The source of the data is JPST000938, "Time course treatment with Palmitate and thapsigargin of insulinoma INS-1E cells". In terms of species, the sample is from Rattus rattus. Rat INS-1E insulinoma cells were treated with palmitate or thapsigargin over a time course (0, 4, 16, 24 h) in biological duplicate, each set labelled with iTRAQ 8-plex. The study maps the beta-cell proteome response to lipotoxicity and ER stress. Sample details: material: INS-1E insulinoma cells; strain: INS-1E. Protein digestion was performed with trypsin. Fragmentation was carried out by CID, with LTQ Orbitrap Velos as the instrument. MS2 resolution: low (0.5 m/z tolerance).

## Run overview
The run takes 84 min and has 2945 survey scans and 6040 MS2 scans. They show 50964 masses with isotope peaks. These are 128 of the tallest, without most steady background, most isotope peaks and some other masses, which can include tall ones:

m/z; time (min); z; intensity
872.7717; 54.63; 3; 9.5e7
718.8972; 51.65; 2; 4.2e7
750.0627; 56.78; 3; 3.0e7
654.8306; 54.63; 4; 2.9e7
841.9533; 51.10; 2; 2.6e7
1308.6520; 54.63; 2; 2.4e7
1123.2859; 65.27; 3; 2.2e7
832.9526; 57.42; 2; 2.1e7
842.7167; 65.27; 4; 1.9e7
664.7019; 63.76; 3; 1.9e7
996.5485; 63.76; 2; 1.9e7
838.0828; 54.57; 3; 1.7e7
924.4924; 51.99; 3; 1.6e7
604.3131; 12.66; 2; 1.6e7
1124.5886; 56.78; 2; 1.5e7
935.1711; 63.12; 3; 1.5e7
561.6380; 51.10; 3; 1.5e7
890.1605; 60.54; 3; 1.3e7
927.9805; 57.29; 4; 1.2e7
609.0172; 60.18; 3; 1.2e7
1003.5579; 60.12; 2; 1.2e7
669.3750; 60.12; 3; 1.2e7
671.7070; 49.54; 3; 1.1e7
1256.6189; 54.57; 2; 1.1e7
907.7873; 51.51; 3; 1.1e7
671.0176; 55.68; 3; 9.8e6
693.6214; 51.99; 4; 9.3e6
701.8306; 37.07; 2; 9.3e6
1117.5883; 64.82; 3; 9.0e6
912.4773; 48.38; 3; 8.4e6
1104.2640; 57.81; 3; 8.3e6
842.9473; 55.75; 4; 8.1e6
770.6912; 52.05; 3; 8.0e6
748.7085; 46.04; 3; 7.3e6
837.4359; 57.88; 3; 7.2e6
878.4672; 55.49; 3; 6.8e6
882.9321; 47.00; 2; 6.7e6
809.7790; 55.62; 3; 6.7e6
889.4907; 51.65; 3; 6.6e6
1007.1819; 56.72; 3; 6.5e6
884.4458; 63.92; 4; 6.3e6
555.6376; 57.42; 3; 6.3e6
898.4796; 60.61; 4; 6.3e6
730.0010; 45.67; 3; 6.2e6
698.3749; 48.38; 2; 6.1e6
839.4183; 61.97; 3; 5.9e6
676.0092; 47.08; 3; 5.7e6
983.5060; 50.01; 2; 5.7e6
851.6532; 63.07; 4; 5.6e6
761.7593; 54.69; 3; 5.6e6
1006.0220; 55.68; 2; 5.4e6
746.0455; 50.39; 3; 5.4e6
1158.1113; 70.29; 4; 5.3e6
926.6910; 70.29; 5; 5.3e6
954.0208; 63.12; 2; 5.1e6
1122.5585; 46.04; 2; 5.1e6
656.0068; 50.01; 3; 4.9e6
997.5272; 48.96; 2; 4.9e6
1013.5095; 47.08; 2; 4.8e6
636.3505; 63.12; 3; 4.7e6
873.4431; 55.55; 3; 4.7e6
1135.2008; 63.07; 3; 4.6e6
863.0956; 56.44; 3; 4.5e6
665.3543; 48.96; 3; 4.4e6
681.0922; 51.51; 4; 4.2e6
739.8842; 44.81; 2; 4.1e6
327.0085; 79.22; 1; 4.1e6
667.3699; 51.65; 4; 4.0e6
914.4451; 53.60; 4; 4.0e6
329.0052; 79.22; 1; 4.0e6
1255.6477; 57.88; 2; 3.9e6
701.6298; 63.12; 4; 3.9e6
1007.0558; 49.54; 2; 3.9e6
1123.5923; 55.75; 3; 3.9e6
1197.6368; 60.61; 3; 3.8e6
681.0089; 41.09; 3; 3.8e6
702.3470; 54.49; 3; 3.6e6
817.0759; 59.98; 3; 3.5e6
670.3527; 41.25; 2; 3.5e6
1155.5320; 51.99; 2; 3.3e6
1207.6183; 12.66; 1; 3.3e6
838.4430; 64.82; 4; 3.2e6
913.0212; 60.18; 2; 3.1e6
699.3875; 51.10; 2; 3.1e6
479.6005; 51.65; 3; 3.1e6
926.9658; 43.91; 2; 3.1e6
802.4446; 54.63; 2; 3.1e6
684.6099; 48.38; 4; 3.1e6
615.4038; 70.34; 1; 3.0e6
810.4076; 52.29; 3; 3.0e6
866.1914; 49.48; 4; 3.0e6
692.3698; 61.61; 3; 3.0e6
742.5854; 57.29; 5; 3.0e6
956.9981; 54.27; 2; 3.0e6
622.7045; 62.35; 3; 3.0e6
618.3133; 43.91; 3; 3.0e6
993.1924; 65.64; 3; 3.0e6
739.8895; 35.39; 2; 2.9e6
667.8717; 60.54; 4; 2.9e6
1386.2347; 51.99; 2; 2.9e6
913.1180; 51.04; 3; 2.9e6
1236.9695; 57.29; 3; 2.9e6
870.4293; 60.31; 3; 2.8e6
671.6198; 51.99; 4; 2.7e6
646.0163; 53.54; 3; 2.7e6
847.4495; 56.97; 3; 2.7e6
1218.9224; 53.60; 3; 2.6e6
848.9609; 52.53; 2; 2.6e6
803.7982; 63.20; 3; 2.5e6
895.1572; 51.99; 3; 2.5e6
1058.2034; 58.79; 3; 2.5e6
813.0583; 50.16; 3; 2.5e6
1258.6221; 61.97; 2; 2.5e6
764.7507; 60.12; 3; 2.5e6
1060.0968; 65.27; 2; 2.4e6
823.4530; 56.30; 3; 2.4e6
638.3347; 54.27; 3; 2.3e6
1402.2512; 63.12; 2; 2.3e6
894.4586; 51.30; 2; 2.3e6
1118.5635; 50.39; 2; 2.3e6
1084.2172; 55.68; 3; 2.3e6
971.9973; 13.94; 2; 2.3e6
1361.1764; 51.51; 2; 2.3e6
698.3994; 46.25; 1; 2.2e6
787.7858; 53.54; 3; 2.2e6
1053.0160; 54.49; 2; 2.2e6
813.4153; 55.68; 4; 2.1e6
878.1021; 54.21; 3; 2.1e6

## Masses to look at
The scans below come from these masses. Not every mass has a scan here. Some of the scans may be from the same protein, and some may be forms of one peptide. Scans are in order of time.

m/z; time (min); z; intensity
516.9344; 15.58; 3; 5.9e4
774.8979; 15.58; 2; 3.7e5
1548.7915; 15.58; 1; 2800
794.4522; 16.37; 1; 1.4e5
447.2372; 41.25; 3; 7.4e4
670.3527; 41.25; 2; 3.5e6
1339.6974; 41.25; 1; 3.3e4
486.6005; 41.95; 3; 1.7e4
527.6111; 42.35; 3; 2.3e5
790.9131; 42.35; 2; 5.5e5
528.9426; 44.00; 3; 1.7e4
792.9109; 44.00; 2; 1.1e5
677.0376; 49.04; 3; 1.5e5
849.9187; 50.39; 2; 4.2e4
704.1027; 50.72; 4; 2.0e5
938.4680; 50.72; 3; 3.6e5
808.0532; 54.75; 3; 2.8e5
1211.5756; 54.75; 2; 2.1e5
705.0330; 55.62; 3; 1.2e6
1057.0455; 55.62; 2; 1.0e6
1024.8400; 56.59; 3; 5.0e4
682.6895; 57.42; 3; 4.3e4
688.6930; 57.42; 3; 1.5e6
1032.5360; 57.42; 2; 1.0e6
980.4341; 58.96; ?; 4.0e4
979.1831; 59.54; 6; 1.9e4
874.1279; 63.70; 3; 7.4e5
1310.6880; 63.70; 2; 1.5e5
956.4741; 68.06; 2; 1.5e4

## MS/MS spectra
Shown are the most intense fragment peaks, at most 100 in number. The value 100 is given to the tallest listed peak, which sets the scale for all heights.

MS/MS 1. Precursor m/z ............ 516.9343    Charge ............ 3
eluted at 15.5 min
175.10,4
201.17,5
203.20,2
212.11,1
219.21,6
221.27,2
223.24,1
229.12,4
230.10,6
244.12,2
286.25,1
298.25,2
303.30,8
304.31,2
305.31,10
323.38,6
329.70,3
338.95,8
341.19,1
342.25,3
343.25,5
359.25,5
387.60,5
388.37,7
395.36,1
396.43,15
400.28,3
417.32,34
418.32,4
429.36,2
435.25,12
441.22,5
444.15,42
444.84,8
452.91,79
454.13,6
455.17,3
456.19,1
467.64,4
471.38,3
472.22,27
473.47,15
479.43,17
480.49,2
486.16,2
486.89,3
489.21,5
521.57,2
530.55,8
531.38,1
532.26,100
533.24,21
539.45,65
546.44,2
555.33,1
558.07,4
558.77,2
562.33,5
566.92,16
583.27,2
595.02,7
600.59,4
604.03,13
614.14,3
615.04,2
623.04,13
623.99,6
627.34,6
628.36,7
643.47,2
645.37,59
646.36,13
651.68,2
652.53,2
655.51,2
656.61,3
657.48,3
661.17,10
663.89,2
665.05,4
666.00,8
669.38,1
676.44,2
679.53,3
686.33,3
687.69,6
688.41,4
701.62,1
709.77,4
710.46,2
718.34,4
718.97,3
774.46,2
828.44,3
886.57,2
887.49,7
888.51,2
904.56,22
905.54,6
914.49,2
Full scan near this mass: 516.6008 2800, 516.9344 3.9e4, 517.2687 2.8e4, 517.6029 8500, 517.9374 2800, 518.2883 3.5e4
Best match: (ac)-ADNEK(itraq8)LDNQR
Posterior probability: 99%
Protein: Karyopherin subunit alpha 4 (Kpna4, F7FQB8, Rattus norvegicus)
Peak identities: 175.10 (y1); 201.17 (a2); 229.12 (b2); 303.30 (y2); 323.38 (y5^2+); 343.25 (b3); 400.28 (y3-17); 417.32 (y3); 418.32 (y3 iso1); 452.91 (b5^2+); 472.22 (b4); 479.43 (y9^3+); 530.55 (y6-18^2+); 532.26 (y4); 533.24 (y4 iso1); 539.45 (y6^2+); 566.92 (b7^2+); 604.03 (y7^2+); 645.37 (y5); 646.36 (y5 iso1); 661.17 (y8^2+); 904.56 (b5); 905.54 (b5 iso1)

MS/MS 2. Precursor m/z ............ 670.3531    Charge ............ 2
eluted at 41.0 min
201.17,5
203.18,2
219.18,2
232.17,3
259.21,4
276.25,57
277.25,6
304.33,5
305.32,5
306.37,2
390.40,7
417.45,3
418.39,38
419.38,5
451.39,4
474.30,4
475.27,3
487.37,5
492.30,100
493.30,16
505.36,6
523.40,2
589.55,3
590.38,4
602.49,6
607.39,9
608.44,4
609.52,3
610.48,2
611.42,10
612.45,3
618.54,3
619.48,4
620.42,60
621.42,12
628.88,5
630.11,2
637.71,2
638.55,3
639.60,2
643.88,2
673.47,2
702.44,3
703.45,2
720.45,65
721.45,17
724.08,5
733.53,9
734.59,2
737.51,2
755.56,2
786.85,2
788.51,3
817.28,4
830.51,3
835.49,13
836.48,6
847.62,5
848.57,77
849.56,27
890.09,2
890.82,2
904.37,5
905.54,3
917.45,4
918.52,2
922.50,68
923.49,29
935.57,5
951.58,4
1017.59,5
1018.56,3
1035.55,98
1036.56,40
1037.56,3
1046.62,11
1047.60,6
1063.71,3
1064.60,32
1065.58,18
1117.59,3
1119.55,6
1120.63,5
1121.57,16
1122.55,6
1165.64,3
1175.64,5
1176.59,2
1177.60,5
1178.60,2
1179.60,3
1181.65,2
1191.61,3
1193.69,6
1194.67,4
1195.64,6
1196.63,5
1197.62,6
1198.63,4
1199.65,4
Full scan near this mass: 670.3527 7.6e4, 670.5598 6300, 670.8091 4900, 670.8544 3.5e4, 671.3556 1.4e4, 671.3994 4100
Best match: (itraq8)-LSDLDSETR
Posterior probability: 99%
Protein: Nuclear migration protein nudC (Nudc, Q63525, Rattus norvegicus)
Peak identities: 259.21 (y2-17); 276.25 (y2); 390.40 (a1); 418.39 (b1); 419.38 (b1 iso1); 474.30 (y4-18); 487.37 (b2-18); 492.30 (y4); 493.30 (y4 iso1); 505.36 (b2); 602.49 (b3-18); 607.39 (y5); 608.44 (y5 iso1); 620.42 (b3); 621.42 (b3 iso1); 702.44 (y6-18); 720.45 (y6); 721.45 (y6 iso1); 733.53 (b4); 734.59 (b4 iso1); 830.51 (b5-18); 835.49 (y7); 836.48 (y7 iso1); 848.57 (b5); 849.56 (b5 iso1); 922.50 (y8); 923.49 (y8 iso1); 935.57 (b6); 1046.62 (b7-18); 1047.60 (b7-18 iso1); 1064.60 (b7); 1065.58 (b7 iso1); 1165.64 (b8)

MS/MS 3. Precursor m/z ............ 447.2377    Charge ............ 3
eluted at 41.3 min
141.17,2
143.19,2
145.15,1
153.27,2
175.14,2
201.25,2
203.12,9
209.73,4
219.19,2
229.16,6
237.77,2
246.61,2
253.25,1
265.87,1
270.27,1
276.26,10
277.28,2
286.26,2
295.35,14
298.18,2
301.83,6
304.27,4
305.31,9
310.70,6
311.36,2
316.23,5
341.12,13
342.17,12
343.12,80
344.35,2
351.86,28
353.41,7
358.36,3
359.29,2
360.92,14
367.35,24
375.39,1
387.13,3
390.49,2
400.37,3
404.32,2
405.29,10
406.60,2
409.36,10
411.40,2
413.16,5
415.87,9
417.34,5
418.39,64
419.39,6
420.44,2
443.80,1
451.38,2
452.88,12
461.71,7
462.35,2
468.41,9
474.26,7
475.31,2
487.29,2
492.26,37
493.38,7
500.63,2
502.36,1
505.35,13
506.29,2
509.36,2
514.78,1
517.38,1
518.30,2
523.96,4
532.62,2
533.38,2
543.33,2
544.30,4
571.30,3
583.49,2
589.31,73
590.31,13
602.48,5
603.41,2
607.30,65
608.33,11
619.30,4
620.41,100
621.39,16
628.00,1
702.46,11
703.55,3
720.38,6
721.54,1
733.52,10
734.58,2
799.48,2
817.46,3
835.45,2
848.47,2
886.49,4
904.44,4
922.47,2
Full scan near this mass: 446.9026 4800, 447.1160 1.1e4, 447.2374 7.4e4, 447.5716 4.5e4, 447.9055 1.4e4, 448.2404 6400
Same neutral mass as scan 2, at another charge and at about the same time. Shared peaks include that scan's b2, b3, b4, b5, y2, y4, y5 and y6.
Best match: (itraq8)-LSDLDSETR
Posterior probability: 99%
Protein: Nuclear migration protein nudC (Nudc, Q63525, Rattus norvegicus)
Peak identities: 175.14 (y1); 203.12 (y3^2+); 246.61 (y4^2+); 276.26 (y2); 295.35 (y5-18^2+); 304.27 (y5^2+); 351.86 (y6-18^2+); 360.92 (y6^2+); 367.35 (b4^2+); 405.29 (y3); 409.36 (y7-18^2+); 415.87 (b5-18^2+); 418.39 (b1 or y7^2+); 452.88 (y8-18^2+); 461.71 (y8^2+); 468.41 (b6^2+); 474.26 (y4-18); 475.31 (y4-18 iso1); 492.26 (y4); 493.38 (y4 iso1); 505.35 (b2); 506.29 (b2 iso1); 602.48 (b3-18); 603.41 (b3-18 iso1); 607.30 (y5); 608.33 (y5 iso1); 620.41 (b3); 621.39 (b3 iso1); 720.38 (y6); 721.54 (y6 iso1); 733.52 (b4); 734.58 (b4 iso1); 817.46 (y7-18); 848.47 (b5); 904.44 (y8-18)

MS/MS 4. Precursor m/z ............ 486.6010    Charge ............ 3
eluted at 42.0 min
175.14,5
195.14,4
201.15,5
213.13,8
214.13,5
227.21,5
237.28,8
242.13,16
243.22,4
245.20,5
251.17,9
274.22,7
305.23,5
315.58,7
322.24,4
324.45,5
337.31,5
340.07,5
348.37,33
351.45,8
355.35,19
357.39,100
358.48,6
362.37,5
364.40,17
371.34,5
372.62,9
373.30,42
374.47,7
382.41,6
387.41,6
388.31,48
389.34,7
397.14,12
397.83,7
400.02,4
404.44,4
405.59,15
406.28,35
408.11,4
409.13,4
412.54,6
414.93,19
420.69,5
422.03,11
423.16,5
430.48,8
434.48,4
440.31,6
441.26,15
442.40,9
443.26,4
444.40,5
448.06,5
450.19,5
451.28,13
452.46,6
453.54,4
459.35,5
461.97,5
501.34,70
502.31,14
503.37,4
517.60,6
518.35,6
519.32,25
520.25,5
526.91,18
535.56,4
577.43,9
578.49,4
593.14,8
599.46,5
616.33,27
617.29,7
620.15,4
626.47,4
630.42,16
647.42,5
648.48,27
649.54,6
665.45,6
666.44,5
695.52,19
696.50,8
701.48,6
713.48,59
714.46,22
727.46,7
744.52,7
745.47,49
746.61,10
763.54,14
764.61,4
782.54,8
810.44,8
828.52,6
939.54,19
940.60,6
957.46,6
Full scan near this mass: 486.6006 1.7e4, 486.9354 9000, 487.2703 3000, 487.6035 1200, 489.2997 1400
Best match: (itraq8)-TLED(-h2o)PDLNVR
Posterior probability: 55%
Alternatives: (itraq8)-TLE(-h2o)DPDLNVR [35%]
The site of the modification is ambiguous.
Protein: Cullin-associated NEDD8-dissociated protein 1 (Cand1, P97536, Rattus norvegicus)
Peak identities for the first candidate: 175.14 (y1); 274.22 (y2); 348.37 (y6-18^2+); 357.39 (y6^2+); 373.30 (b4^2+); 388.31 (y3); 389.34 (y3 iso1); 405.59 (y7^2+); 406.28 (b1); 422.03 (b5^2+); 501.34 (y4); 502.31 (y4 iso1); 519.32 (b2); 520.25 (b2 iso1); 526.91 (y9^2+ or b7-18^2+); 593.14 (b8^2+); 616.33 (y5); 617.29 (y5 iso1); 630.42 (b3-18); 648.48 (b3); 649.54 (b3 iso1); 713.48 (y6); 714.46 (y6 iso1); 727.46 (b4-18); 745.47 (b4); 746.61 (b4 iso1); 810.44 (y7); 939.54 (y8); 940.60 (y8 iso1); 957.46 (b6)

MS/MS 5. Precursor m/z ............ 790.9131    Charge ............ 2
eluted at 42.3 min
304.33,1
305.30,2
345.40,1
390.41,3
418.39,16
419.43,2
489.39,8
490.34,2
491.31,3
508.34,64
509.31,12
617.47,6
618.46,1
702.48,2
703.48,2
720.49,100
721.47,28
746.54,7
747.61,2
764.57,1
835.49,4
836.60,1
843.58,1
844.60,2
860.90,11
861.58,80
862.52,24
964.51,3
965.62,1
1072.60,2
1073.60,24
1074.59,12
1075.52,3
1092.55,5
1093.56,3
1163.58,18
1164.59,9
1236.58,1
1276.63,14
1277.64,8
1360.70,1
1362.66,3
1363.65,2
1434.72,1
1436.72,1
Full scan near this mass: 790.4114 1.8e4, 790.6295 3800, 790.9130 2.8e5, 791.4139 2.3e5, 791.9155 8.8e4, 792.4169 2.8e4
Best match: (itraq8)-LAQEDPDYGLR
Posterior probability: 99%
Protein: Catalase (Cat, P04762, Rattus norvegicus)
Peak identities: 390.41 (a1); 418.39 (b1); 419.43 (b1 iso1); 489.39 (b2); 491.31 (y4-17); 508.34 (y4); 509.31 (y4 iso1); 617.47 (b3); 618.46 (b3 iso1); 702.48 (y6-18); 720.49 (y6); 721.47 (y6 iso1); 746.54 (b4); 747.61 (b4 iso1); 835.49 (y7); 836.60 (y7 iso1); 861.58 (b5); 862.52 (b5 iso1); 964.51 (y8); 965.62 (y8 iso1); 1073.60 (b7); 1092.55 (y9); 1093.56 (y9 iso1); 1163.58 (y10); 1164.59 (y10 iso1); 1276.63 (b9-17); 1277.64 (b9-17 iso1)

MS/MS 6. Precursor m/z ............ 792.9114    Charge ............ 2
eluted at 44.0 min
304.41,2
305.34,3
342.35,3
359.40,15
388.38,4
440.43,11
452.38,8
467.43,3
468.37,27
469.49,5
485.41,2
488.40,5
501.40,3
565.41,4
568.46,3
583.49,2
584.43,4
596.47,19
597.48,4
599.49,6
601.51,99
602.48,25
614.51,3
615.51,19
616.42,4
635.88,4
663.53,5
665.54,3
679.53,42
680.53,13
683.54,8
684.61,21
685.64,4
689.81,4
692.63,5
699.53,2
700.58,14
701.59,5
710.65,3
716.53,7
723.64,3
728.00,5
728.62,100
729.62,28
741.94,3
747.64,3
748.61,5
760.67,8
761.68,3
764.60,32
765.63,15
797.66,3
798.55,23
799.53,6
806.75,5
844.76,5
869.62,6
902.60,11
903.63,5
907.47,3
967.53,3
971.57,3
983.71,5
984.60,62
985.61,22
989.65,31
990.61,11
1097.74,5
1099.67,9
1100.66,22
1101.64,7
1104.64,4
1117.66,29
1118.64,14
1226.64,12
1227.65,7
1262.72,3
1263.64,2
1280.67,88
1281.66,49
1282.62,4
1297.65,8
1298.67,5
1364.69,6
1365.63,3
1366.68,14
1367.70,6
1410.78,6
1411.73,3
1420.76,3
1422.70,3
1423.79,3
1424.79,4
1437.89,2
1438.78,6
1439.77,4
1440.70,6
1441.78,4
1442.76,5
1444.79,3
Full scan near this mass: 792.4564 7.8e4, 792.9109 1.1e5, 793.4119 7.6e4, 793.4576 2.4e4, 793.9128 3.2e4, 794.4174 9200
Best match: (itraq8)-YQSDADLEALR
Posterior probability: 99%
Protein: Protein phosphatase 1, regulatory subunit 13B (Ppp1r13b, A0ABK0LM46, Rattus norvegicus)
Peak identities: 342.35 (y3-17); 359.40 (y3); 440.43 (a1); 468.37 (b1); 469.49 (b1 iso1); 488.40 (y4); 568.46 (a2); 583.49 (y5-18); 584.43 (y5-17); 596.47 (b2); 597.48 (b2 iso1); 601.51 (y5); 602.48 (y5 iso1); 665.54 (b3-18); 683.54 (b3); 699.53 (y6-17); 716.53 (y6); 798.55 (b4); 799.53 (b4 iso1); 869.62 (b5); 902.60 (y8); 903.63 (y8 iso1); 967.53 (b6-17); 971.57 (y9-18); 984.60 (b6); 985.61 (b6 iso1); 989.65 (y9); 990.61 (y9 iso1); 1097.74 (b7); 1099.67 (y10-18); 1100.66 (y10-17); 1101.64 (y10-17 iso1); 1117.66 (y10); 1118.64 (y10 iso1); 1226.64 (b8); 1227.65 (b8 iso1); 1280.67 (b9-17); 1281.66 (b9-17 iso1); 1297.65 (b9); 1298.67 (b9 iso1); 1410.78 (b10); 1411.73 (b10 iso1)

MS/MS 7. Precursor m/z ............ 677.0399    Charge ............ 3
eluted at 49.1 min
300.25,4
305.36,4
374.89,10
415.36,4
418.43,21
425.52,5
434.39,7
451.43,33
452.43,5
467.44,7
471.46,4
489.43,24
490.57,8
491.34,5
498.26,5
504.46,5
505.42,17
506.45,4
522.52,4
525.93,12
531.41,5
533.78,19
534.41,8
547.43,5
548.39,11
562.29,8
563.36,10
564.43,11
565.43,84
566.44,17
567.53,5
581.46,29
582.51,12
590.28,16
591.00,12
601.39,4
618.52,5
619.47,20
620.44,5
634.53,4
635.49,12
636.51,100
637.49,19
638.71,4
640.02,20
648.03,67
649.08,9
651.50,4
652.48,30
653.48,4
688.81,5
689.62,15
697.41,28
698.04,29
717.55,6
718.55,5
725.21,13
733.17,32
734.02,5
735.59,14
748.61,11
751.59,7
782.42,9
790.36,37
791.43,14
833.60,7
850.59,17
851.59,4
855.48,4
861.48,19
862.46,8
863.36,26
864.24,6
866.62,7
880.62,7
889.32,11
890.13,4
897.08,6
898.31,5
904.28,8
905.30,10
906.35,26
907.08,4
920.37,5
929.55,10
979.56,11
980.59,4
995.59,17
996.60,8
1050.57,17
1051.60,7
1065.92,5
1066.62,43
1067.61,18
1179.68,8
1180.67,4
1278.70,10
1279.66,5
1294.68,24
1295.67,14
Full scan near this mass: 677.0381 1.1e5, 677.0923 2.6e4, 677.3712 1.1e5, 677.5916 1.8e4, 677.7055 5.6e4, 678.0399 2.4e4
Best match: (itraq8)-LAP(ox)DYDALDVANK(itraq8)
Posterior probability: 70%
Protein: Large ribosomal subunit protein uL23 (Rpl23a, P62752, Rattus norvegicus), if the peptide is right
Peak identities: 418.43 (b1); 434.39 (y1-17); 451.43 (y1); 452.43 (y1 iso1); 471.46 (b2-18); 489.43 (b2); 490.57 (b2 iso1); 533.78 (b7^2+); 547.43 (y2-18); 548.39 (y2-17); 565.43 (y2); 566.44 (y2 iso1); 581.46 (b8-18^2+); 590.28 (b8^2+); 618.52 (y3-18); 619.47 (y3-17); 620.44 (y3-17 iso1); 636.51 (y3); 637.49 (y3 iso1); 648.03 (b9^2+); 697.41 (b10^2+); 733.17 (b11^2+); 735.59 (y4); 790.36 (b12^2+); 833.60 (y5-17); 850.59 (y5); 851.59 (y5 iso1); 880.62 (b5); 995.59 (b6); 996.60 (b6 iso1); 1066.62 (b7); 1067.61 (b7 iso1); 1179.68 (b8); 1180.67 (b8 iso1); 1294.68 (b9); 1295.67 (b9 iso1)

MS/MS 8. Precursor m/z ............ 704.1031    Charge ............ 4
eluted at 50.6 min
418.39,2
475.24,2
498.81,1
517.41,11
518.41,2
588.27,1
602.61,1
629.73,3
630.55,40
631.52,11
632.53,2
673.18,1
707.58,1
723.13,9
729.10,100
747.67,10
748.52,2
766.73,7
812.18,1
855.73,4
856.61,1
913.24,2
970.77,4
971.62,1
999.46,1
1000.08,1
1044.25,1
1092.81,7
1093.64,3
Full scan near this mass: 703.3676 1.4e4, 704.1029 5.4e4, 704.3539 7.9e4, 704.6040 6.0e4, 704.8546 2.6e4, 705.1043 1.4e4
Best match: (itraq8)-LVLPM(ox)DDSEPALNSLDDTRHSPA
Posterior probability: 90%
Protein: Sodium/hydrogen exchanger 6 (Slc9a6, D3ZJ86, Rattus norvegicus)
Peak identities: 418.39 (b1); 517.41 (b2); 518.41 (b2 iso1); 630.55 (b3); 631.52 (b3 iso1); 723.13 (y20-18^3+ or y20-17^3+); 729.10 (y20^3+); 747.67 (y14^2+); 766.73 (y21^3+); 855.73 (y16^2+); 970.77 (y18^2+); 1092.81 (y20^2+)

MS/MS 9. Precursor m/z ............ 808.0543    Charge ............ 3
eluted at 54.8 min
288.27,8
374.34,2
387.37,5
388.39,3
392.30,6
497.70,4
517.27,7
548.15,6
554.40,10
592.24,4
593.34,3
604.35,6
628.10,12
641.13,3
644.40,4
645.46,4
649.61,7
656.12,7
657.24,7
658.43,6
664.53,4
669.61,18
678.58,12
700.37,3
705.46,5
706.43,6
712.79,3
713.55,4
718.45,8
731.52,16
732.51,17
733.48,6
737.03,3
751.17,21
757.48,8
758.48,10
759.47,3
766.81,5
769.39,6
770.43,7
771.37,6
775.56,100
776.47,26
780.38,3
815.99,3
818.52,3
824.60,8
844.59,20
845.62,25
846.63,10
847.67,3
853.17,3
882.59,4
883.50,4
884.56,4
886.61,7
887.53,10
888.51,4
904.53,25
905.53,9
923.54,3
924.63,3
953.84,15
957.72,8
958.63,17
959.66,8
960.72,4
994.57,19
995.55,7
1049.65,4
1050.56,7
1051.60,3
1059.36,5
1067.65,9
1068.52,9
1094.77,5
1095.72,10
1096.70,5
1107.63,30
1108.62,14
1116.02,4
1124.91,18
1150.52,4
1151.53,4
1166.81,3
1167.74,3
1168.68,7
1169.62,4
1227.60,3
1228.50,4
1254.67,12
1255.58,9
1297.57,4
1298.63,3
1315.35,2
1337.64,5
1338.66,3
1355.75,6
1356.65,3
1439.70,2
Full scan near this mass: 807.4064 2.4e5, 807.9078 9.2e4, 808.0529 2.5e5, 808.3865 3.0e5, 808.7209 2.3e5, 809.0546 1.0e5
Best match: (itraq8)-SPTDW(diox)ALFTYEGNSNDIR
Posterior probability: 90%
Protein: Drebrin-like protein (Dbnl, Q9JHL4, Rattus norvegicus)
Peak identities: 288.27 (y2); 392.30 (b1); 517.27 (y4); 554.40 (b7^2+); 604.35 (y5); 628.10 (b8^2+); 669.61 (b9-18^2+); 678.58 (b9^2+); 700.37 (y6-18); 705.46 (b4); 718.45 (y6); 757.48 (y7-18); 758.48 (y7-17); 759.47 (y7-17 iso1); 775.56 (y7); 776.47 (y7 iso1); 824.60 (b11^2+); 887.53 (y8-17); 888.51 (y8-17 iso1); 904.53 (y8); 923.54 (b5); 953.84 (b14^2+); 958.63 (y16-18^2+); 994.57 (b6); 995.55 (b6 iso1); 1067.65 (y9); 1107.63 (b7); 1108.62 (b7 iso1); 1124.91 (b17^2+); 1168.68 (y10); 1169.62 (y10 iso1); 1254.67 (b8); 1255.58 (b8 iso1); 1355.75 (b9); 1356.65 (b9 iso1)

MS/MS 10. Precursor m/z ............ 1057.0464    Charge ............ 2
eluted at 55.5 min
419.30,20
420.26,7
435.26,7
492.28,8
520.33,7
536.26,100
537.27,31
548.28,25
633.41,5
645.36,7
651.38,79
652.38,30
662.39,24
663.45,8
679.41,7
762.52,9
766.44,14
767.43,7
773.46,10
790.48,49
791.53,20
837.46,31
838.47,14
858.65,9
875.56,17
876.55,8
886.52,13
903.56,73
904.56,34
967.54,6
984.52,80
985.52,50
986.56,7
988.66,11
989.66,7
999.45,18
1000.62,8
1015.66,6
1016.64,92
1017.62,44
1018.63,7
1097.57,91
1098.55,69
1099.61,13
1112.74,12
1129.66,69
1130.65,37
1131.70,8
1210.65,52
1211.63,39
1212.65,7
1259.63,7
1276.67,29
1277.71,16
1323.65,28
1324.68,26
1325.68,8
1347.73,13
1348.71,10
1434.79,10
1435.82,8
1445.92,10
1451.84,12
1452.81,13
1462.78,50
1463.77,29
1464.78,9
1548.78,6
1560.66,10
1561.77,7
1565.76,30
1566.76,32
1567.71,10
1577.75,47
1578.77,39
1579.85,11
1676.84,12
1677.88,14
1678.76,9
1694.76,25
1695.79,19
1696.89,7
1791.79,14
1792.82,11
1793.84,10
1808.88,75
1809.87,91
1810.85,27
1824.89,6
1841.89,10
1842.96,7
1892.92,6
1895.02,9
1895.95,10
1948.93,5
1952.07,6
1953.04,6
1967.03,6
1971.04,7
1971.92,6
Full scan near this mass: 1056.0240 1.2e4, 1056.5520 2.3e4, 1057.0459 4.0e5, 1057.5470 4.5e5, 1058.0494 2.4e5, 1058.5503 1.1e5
Best match: (itraq8)-NENQLIIFADDTYPR
Posterior probability: 99%
Protein: Splicing factor 3B subunit 3 (Sf3b3, E9PT66, Rattus norvegicus)
Peak identities: 419.30 (b1); 420.26 (b1 iso1); 435.26 (y3); 520.33 (a2); 536.26 (y4); 537.27 (y4 iso1); 548.28 (b2); 633.41 (y5-18); 645.36 (b3-17); 651.38 (y5); 652.38 (y5 iso1); 662.39 (b3); 663.45 (b3 iso1); 762.52 (a4); 766.44 (y6); 767.43 (y6 iso1); 773.46 (b4-17); 790.48 (b4); 791.53 (b4 iso1); 837.46 (y7); 838.47 (y7 iso1); 875.56 (a5); 886.52 (b5-17); 903.56 (b5); 904.56 (b5 iso1); 967.54 (y8-17); 984.52 (y8); 985.52 (y8 iso1); 988.66 (a6); 999.45 (b6-17); 1000.62 (b6-17 iso1); 1016.64 (b6); 1017.62 (b6 iso1); 1097.57 (y9); 1098.55 (y9 iso1); 1112.74 (b7-17); 1129.66 (b7); 1130.65 (b7 iso1); 1210.65 (y10); 1211.63 (y10 iso1); 1259.63 (b8-17); 1276.67 (b8); 1277.71 (b8 iso1); 1323.65 (y11); 1324.68 (y11 iso1); 1347.73 (b9); 1348.71 (b9 iso1); 1434.79 (y12-17 or a10); 1451.84 (y12); 1452.81 (y12 iso1); 1462.78 (b10); 1463.77 (b10 iso1); 1548.78 (y13-17); 1565.76 (y13); 1566.76 (y13 iso1); 1577.75 (b11); 1578.77 (b11 iso1); 1676.84 (y14-18); 1677.88 (y14-17); 1678.76 (y14-17 iso1); 1694.76 (y14); 1695.79 (y14 iso1); 1824.89 (b13-17); 1841.89 (b13); 1842.96 (b13 iso1)

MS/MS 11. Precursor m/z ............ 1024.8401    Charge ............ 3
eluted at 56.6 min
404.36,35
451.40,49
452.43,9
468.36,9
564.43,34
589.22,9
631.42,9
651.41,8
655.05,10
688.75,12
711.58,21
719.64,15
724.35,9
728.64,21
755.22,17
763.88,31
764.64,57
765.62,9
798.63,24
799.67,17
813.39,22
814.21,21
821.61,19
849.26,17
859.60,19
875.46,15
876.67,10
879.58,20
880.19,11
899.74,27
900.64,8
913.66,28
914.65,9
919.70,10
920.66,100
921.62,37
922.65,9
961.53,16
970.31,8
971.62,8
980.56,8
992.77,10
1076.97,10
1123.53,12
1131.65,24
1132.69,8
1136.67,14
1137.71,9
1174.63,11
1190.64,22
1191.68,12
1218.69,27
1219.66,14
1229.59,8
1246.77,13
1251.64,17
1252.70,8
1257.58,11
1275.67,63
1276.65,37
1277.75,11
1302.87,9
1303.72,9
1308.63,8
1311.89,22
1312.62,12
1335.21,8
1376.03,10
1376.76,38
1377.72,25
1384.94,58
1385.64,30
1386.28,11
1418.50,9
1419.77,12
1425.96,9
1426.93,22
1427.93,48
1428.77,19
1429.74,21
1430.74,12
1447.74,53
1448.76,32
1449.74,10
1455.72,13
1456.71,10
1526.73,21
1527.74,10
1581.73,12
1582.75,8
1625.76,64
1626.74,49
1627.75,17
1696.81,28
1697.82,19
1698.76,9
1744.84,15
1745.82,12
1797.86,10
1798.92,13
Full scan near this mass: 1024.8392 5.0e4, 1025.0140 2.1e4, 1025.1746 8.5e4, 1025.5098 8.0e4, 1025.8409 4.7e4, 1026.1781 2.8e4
Best match: (itraq8)-VSC(cam)LGVTDDGM(ox)AVATGSW(diox)DSFLK(itraq8)
Posterior probability: 90%
Protein: Guanine nucleotide-binding protein G(I)/G(S)/G(T) subunit beta-2 (Gnb2, P54313, Rattus norvegicus) (or a close relative)
Peak identities: 404.36 (b1); 451.40 (y1); 452.43 (y1 iso1); 564.43 (y2); 651.41 (b3); 711.58 (y3); 728.64 (b11^2+); 763.88 (b12^2+); 798.63 (y4); 813.39 (b13^2+); 821.61 (b5); 849.26 (b14^2+); 899.74 (b15^2+); 913.66 (y5); 914.65 (y5 iso1); 920.66 (b6); 921.62 (b6 iso1); 971.62 (b17^2+); 1076.97 (y17^2+); 1131.65 (y6); 1132.69 (y6 iso1); 1136.67 (b8); 1137.71 (b8 iso1); 1218.69 (y7); 1219.66 (y7 iso1); 1251.64 (b9); 1252.70 (b9 iso1); 1275.67 (y8); 1276.65 (y8 iso1); 1308.63 (b10); 1311.89 (b22^2+); 1335.21 (y22^2+); 1376.76 (y9); 1377.72 (y9 iso1); 1429.74 (y10-18); 1447.74 (y10); 1448.76 (y10 iso1); 1455.72 (b11); 1456.71 (b11 iso1); 1526.73 (b12); 1527.74 (b12 iso1); 1625.76 (b13); 1626.74 (b13 iso1); 1696.81 (b14); 1697.82 (b14 iso1); 1797.86 (b15); 1798.92 (b15 iso1)

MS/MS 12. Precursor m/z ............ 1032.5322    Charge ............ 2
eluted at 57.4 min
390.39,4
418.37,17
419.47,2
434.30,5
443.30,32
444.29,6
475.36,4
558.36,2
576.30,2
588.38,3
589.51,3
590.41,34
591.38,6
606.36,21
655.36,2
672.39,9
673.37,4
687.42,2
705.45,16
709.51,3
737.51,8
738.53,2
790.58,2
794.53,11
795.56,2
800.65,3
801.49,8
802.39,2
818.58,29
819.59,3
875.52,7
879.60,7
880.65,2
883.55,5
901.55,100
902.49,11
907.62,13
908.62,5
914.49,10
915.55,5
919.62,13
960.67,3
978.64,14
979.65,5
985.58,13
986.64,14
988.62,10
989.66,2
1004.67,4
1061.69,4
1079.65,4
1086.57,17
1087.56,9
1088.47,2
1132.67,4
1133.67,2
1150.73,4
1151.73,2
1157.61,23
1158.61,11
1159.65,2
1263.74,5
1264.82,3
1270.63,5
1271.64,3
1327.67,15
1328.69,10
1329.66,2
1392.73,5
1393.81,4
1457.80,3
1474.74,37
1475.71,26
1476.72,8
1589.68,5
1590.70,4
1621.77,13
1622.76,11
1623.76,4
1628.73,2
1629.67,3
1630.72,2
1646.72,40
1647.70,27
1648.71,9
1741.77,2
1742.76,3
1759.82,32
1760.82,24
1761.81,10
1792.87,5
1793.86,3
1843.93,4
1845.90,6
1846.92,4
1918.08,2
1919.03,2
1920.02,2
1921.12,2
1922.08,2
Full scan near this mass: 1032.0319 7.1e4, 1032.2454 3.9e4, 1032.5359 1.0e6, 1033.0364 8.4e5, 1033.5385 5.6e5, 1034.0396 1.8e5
Best match: (itraq8)-IGDFGLATALENDGNPR
Posterior probability: 99%
Protein: Interferon-induced, double-stranded RNA-activated protein kinase (Eif2ak2, Q63184, Rattus norvegicus)
Peak identities: 390.39 (a1); 418.37 (b1); 419.47 (b1 iso1); 443.30 (y4); 444.29 (y4 iso1); 475.36 (b2); 558.36 (y5); 590.41 (b3); 591.38 (b3 iso1); 672.39 (y6); 673.37 (y6 iso1); 709.51 (a4); 737.51 (b4); 738.53 (b4 iso1); 794.53 (b5); 801.49 (y7); 802.39 (y7 iso1); 879.60 (a6); 907.62 (b6); 908.62 (b6 iso1); 914.49 (y8); 915.55 (y8 iso1); 960.67 (b7-18); 978.64 (b7); 979.65 (b7 iso1); 985.58 (y9); 1061.69 (b8-18); 1079.65 (b8); 1086.57 (y10); 1087.56 (y10 iso1); 1132.67 (b9-18); 1133.67 (b9-18 iso1); 1150.73 (b9); 1151.73 (b9 iso1); 1157.61 (y11); 1158.61 (y11 iso1); 1263.74 (b10); 1264.82 (b10 iso1); 1270.63 (y12); 1271.64 (y12 iso1); 1327.67 (y13); 1328.69 (y13 iso1); 1392.73 (b11); 1393.81 (b11 iso1); 1457.80 (y14-17); 1474.74 (y14); 1475.71 (y14 iso1); 1621.77 (b13); 1622.76 (b13 iso1); 1628.73 (y16-18); 1646.72 (y16); 1647.70 (y16 iso1); 1792.87 (b15); 1793.86 (b15 iso1)

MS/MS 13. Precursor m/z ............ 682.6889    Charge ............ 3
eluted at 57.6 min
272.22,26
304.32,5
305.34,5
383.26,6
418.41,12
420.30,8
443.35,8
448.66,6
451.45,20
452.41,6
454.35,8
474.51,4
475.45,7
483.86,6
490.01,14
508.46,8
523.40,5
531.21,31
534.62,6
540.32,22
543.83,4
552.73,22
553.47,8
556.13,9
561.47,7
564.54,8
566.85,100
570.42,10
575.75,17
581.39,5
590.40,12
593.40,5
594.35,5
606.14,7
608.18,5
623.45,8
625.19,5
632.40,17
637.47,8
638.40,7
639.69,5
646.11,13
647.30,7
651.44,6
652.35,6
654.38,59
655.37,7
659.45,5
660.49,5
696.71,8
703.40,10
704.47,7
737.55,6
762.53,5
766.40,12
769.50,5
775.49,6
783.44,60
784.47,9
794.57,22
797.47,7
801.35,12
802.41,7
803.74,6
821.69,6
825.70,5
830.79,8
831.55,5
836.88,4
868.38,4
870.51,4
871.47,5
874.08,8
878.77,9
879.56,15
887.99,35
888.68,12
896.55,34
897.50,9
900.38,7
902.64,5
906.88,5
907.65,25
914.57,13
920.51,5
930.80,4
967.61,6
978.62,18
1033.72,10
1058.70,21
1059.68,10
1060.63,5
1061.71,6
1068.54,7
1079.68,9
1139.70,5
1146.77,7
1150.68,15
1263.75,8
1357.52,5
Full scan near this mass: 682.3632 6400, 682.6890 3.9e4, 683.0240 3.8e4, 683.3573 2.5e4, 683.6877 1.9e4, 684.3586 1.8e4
Against scan 12, the neutral mass is about 18.00 Da lighter. Shared peaks include scan 12's b4, b5, b6, b7, b8, b9, b10 and y4. Moved by the same mass: that scan's y5 to 540.32, y6 to 654.38, y7 to 783.44, y8 to 896.55, y9 to 967.61.
Best match: (itraq8)-IGDFGLATALEND(-h2o)GNPR
Posterior probability: 85%
Protein: Interferon-induced, double-stranded RNA-activated protein kinase (Eif2ak2, Q63184, Rattus norvegicus)
Peak identities: 272.22 (y2); 418.41 (b1); 443.35 (y4); 475.45 (b2); 490.01 (b7^2+); 531.21 (b8-18^2+); 540.32 (y5); 566.85 (b9-18^2+); 570.42 (y11^2+); 590.40 (b3); 632.40 (b10^2+); 654.38 (y6); 737.55 (b4); 766.40 (y7-17); 783.44 (y7); 784.47 (y7 iso1); 794.57 (b5); 887.99 (b15^2+); 896.55 (y8); 897.50 (y8 iso1); 907.65 (b6); 967.61 (y9); 978.62 (b7); 1061.71 (b8-18); 1068.54 (y10); 1079.68 (b8); 1139.70 (y11); 1150.68 (b9); 1263.75 (b10)

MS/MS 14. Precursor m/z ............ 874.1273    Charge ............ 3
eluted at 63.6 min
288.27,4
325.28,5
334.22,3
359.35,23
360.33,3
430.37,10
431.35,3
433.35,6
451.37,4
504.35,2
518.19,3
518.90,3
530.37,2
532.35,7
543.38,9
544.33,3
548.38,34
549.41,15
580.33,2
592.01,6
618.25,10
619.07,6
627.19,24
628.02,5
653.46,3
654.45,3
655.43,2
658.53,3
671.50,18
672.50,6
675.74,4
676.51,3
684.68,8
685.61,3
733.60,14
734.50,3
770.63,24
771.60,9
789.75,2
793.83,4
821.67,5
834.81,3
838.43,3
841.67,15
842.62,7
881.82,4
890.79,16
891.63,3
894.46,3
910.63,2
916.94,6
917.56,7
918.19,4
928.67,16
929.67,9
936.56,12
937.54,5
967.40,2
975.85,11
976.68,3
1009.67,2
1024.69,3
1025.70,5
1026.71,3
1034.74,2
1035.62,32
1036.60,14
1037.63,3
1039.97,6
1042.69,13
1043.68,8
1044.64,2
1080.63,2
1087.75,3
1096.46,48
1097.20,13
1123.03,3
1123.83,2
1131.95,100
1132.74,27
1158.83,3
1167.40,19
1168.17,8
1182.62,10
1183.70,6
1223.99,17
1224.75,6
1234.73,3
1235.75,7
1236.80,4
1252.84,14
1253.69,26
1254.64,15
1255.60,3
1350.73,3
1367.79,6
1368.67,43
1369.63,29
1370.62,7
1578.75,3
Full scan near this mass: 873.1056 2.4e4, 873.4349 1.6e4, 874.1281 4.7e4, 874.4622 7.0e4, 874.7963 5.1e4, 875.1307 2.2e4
Best match: (itraq8)-QVC(cam)EDVFADPLNSAVQLAALR
Posterior probability: 99%
Protein: Armadillo repeat-containing protein 10 (Armc10, B1WBW4, Rattus norvegicus)
Peak identities: 288.27 (y2); 359.35 (y3); 360.33 (y3 iso1); 430.37 (y4); 431.35 (y4 iso1); 433.35 (b1); 504.35 (a2); 532.35 (b2); 543.38 (y5); 544.33 (y5 iso1); 627.19 (y12^2+); 653.46 (y6-18); 671.50 (y6); 672.50 (y6 iso1); 684.68 (y13^2+); 733.60 (b10^2+); 770.63 (y7); 771.60 (y7 iso1); 841.67 (y8); 842.62 (y8 iso1); 890.79 (b13^2+); 910.63 (y9-18); 928.67 (y9); 929.67 (y9 iso1); 936.56 (b5); 937.54 (b5 iso1); 975.85 (b15^2+); 1024.69 (y10-18); 1025.70 (y10-17); 1026.71 (y10-17 iso1); 1035.62 (b6); 1036.60 (b6 iso1); 1042.69 (y10); 1043.68 (y10 iso1); 1096.46 (b17^2+); 1131.95 (b18^2+); 1167.40 (b19^2+); 1182.62 (b7); 1183.70 (b7 iso1); 1223.99 (b20^2+); 1252.84 (y12); 1253.69 (b8); 1254.64 (b8 iso1); 1350.73 (b9-18); 1367.79 (y13); 1368.67 (b9); 1369.63 (b9 iso1)

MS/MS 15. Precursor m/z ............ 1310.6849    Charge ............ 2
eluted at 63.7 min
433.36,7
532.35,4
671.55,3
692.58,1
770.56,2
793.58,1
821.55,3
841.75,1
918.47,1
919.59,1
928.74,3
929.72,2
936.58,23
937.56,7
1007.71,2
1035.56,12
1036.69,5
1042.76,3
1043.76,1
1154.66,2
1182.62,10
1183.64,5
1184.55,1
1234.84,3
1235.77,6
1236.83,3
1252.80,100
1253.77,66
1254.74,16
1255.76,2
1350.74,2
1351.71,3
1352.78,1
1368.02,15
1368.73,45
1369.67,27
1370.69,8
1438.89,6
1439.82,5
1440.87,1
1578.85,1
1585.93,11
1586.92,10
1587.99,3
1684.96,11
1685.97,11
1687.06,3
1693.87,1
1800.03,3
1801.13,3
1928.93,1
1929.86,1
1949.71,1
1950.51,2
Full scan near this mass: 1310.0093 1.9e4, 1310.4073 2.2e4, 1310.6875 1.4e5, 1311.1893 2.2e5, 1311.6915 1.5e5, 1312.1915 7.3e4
Same neutral mass as scan 14, at another charge and at about the same time. The peaks in common include scan 14's b7, b9, y6, y7, y9, y10, y12 and y13.
Best match: (itraq8)-QVC(cam)EDVFADPLNSAVQLAALR
Posterior probability: 99%
Protein: Armadillo repeat-containing protein 10 (Armc10, B1WBW4, Rattus norvegicus)
Peak identities: 433.36 (b1); 532.35 (b2); 671.55 (y6); 770.56 (y7); 821.55 (b4); 918.47 (b5-18); 928.74 (y9); 929.72 (y9 iso1); 936.58 (b5); 937.56 (b5 iso1); 1035.56 (b6); 1036.69 (b6 iso1); 1042.76 (y10); 1043.76 (y10 iso1); 1182.62 (b7); 1183.64 (b7 iso1); 1234.84 (y12-18); 1252.80 (y12); 1350.74 (b9-18); 1351.71 (b9-17); 1352.78 (b9-17 iso1); 1368.02 (y13); 1368.73 (b9); 1369.67 (b9 iso1); 1438.89 (y14); 1439.82 (y14 iso1); 1578.85 (b11); 1585.93 (y15); 1586.92 (y15 iso1); 1684.96 (y16); 1685.97 (y16 iso1); 1800.03 (y17); 1801.13 (y17 iso1)

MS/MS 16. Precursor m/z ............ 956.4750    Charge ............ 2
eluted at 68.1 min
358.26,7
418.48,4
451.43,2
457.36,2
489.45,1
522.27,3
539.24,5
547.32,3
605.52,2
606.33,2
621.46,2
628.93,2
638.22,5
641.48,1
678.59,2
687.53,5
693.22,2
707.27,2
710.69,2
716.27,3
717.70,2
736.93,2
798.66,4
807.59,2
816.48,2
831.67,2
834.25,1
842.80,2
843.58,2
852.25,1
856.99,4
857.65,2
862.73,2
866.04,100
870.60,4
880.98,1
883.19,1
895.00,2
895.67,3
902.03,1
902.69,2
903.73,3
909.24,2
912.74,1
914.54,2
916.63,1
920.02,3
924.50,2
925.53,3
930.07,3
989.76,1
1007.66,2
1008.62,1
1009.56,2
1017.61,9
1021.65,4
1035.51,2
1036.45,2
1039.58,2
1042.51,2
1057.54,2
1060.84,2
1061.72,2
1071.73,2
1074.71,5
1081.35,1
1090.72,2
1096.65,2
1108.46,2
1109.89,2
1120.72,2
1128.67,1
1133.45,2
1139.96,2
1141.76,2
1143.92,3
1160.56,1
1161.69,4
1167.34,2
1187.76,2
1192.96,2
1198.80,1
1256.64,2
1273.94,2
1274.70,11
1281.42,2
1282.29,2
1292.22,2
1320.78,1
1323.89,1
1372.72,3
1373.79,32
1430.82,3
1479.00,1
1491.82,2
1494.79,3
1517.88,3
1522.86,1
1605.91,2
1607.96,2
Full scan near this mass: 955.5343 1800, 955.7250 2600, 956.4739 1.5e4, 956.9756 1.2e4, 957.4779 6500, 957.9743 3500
Best match: (itraq8)-LEC(cam)YFGSLVGSNVY
Posterior probability: 99%
Protein: Ribosomal oxygenase 2 (Riox2, Q8CFC1, Rattus norvegicus)
Peak identities: 418.48 (b1); 522.27 (y5-17); 539.24 (y5); 547.32 (b2); 638.22 (y6); 870.60 (b4); 895.67 (y9); 1017.61 (b5); 1042.51 (y10); 1074.71 (b6); 1161.69 (b7); 1256.64 (b8-18); 1274.70 (b8); 1373.79 (b9); 1430.82 (b10); 1494.79 (y13); 1517.88 (b11)

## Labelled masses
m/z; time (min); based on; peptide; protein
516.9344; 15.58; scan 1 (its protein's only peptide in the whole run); (ac)-ADNEK(itraq8)LDNQR; Kpna4 (rests on one peptide)
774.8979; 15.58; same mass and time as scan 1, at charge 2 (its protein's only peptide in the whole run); (ac)-ADNEK(itraq8)LDNQR; Kpna4 (rests on one peptide)
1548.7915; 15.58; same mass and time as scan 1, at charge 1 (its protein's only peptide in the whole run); (ac)-ADNEK(itraq8)LDNQR; Kpna4 (rests on one peptide)
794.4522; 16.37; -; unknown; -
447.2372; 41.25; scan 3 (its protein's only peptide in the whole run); (itraq8)-LSDLDSETR; Nudc (rests on one peptide)
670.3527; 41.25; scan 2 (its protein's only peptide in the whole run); (itraq8)-LSDLDSETR; Nudc (rests on one peptide)
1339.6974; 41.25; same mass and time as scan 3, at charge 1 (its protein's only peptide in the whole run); (itraq8)-LSDLDSETR; Nudc (rests on one peptide)
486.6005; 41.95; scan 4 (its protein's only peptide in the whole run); (itraq8)-TLED(-h2o)PDLNVR (site uncertain); Cand1 (rests on one peptide)
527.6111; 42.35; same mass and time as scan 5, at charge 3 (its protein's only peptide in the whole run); (itraq8)-LAQEDPDYGLR; Cat (rests on one peptide)
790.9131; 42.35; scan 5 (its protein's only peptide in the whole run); (itraq8)-LAQEDPDYGLR; Cat (rests on one peptide)
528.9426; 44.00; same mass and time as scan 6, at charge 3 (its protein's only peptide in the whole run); (itraq8)-YQSDADLEALR; Ppp1r13b (rests on one peptide)
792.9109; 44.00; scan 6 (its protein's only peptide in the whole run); (itraq8)-YQSDADLEALR; Ppp1r13b (rests on one peptide)
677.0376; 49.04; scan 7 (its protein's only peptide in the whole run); (itraq8)-LAP(ox)DYDALDVANK(itraq8) (uncertain); Rpl23a, if the peptide is right (rests on one peptide)
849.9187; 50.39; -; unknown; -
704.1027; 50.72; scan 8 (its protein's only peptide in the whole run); (itraq8)-LVLPM(ox)DDSEPALNSLDDTRHSPA; Slc9a6 (rests on one peptide)
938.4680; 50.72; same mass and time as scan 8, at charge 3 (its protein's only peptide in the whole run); (itraq8)-LVLPM(ox)DDSEPALNSLDDTRHSPA; Slc9a6 (rests on one peptide)
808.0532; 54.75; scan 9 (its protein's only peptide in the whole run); (itraq8)-SPTDW(diox)ALFTYEGNSNDIR; Dbnl (rests on one peptide)
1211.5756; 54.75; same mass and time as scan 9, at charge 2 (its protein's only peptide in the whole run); (itraq8)-SPTDW(diox)ALFTYEGNSNDIR; Dbnl (rests on one peptide)
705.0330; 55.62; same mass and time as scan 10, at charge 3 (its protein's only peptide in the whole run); (itraq8)-NENQLIIFADDTYPR; Sf3b3 (rests on one peptide)
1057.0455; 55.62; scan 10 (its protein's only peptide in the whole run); (itraq8)-NENQLIIFADDTYPR; Sf3b3 (rests on one peptide)
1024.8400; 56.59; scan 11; (itraq8)-VSC(cam)LGVTDDGM(ox)AVATGSW(diox)DSFLK(itraq8); Gnb2 (or a close relative)
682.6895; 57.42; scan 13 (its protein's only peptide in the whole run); (itraq8)-IGDFGLATALEND(-h2o)GNPR; Eif2ak2 (rests on one peptide)
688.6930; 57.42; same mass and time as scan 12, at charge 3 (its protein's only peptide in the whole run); (itraq8)-IGDFGLATALENDGNPR; Eif2ak2 (rests on one peptide)
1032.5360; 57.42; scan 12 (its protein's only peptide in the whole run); (itraq8)-IGDFGLATALENDGNPR; Eif2ak2 (rests on one peptide)
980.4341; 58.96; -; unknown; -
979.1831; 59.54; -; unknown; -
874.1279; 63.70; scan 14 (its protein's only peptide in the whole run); (itraq8)-QVC(cam)EDVFADPLNSAVQLAALR; Armc10 (rests on one peptide)
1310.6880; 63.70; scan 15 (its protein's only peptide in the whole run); (itraq8)-QVC(cam)EDVFADPLNSAVQLAALR; Armc10 (rests on one peptide)
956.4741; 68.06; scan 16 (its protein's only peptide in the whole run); (itraq8)-LEC(cam)YFGSLVGSNVY; Riox2 (rests on one peptide)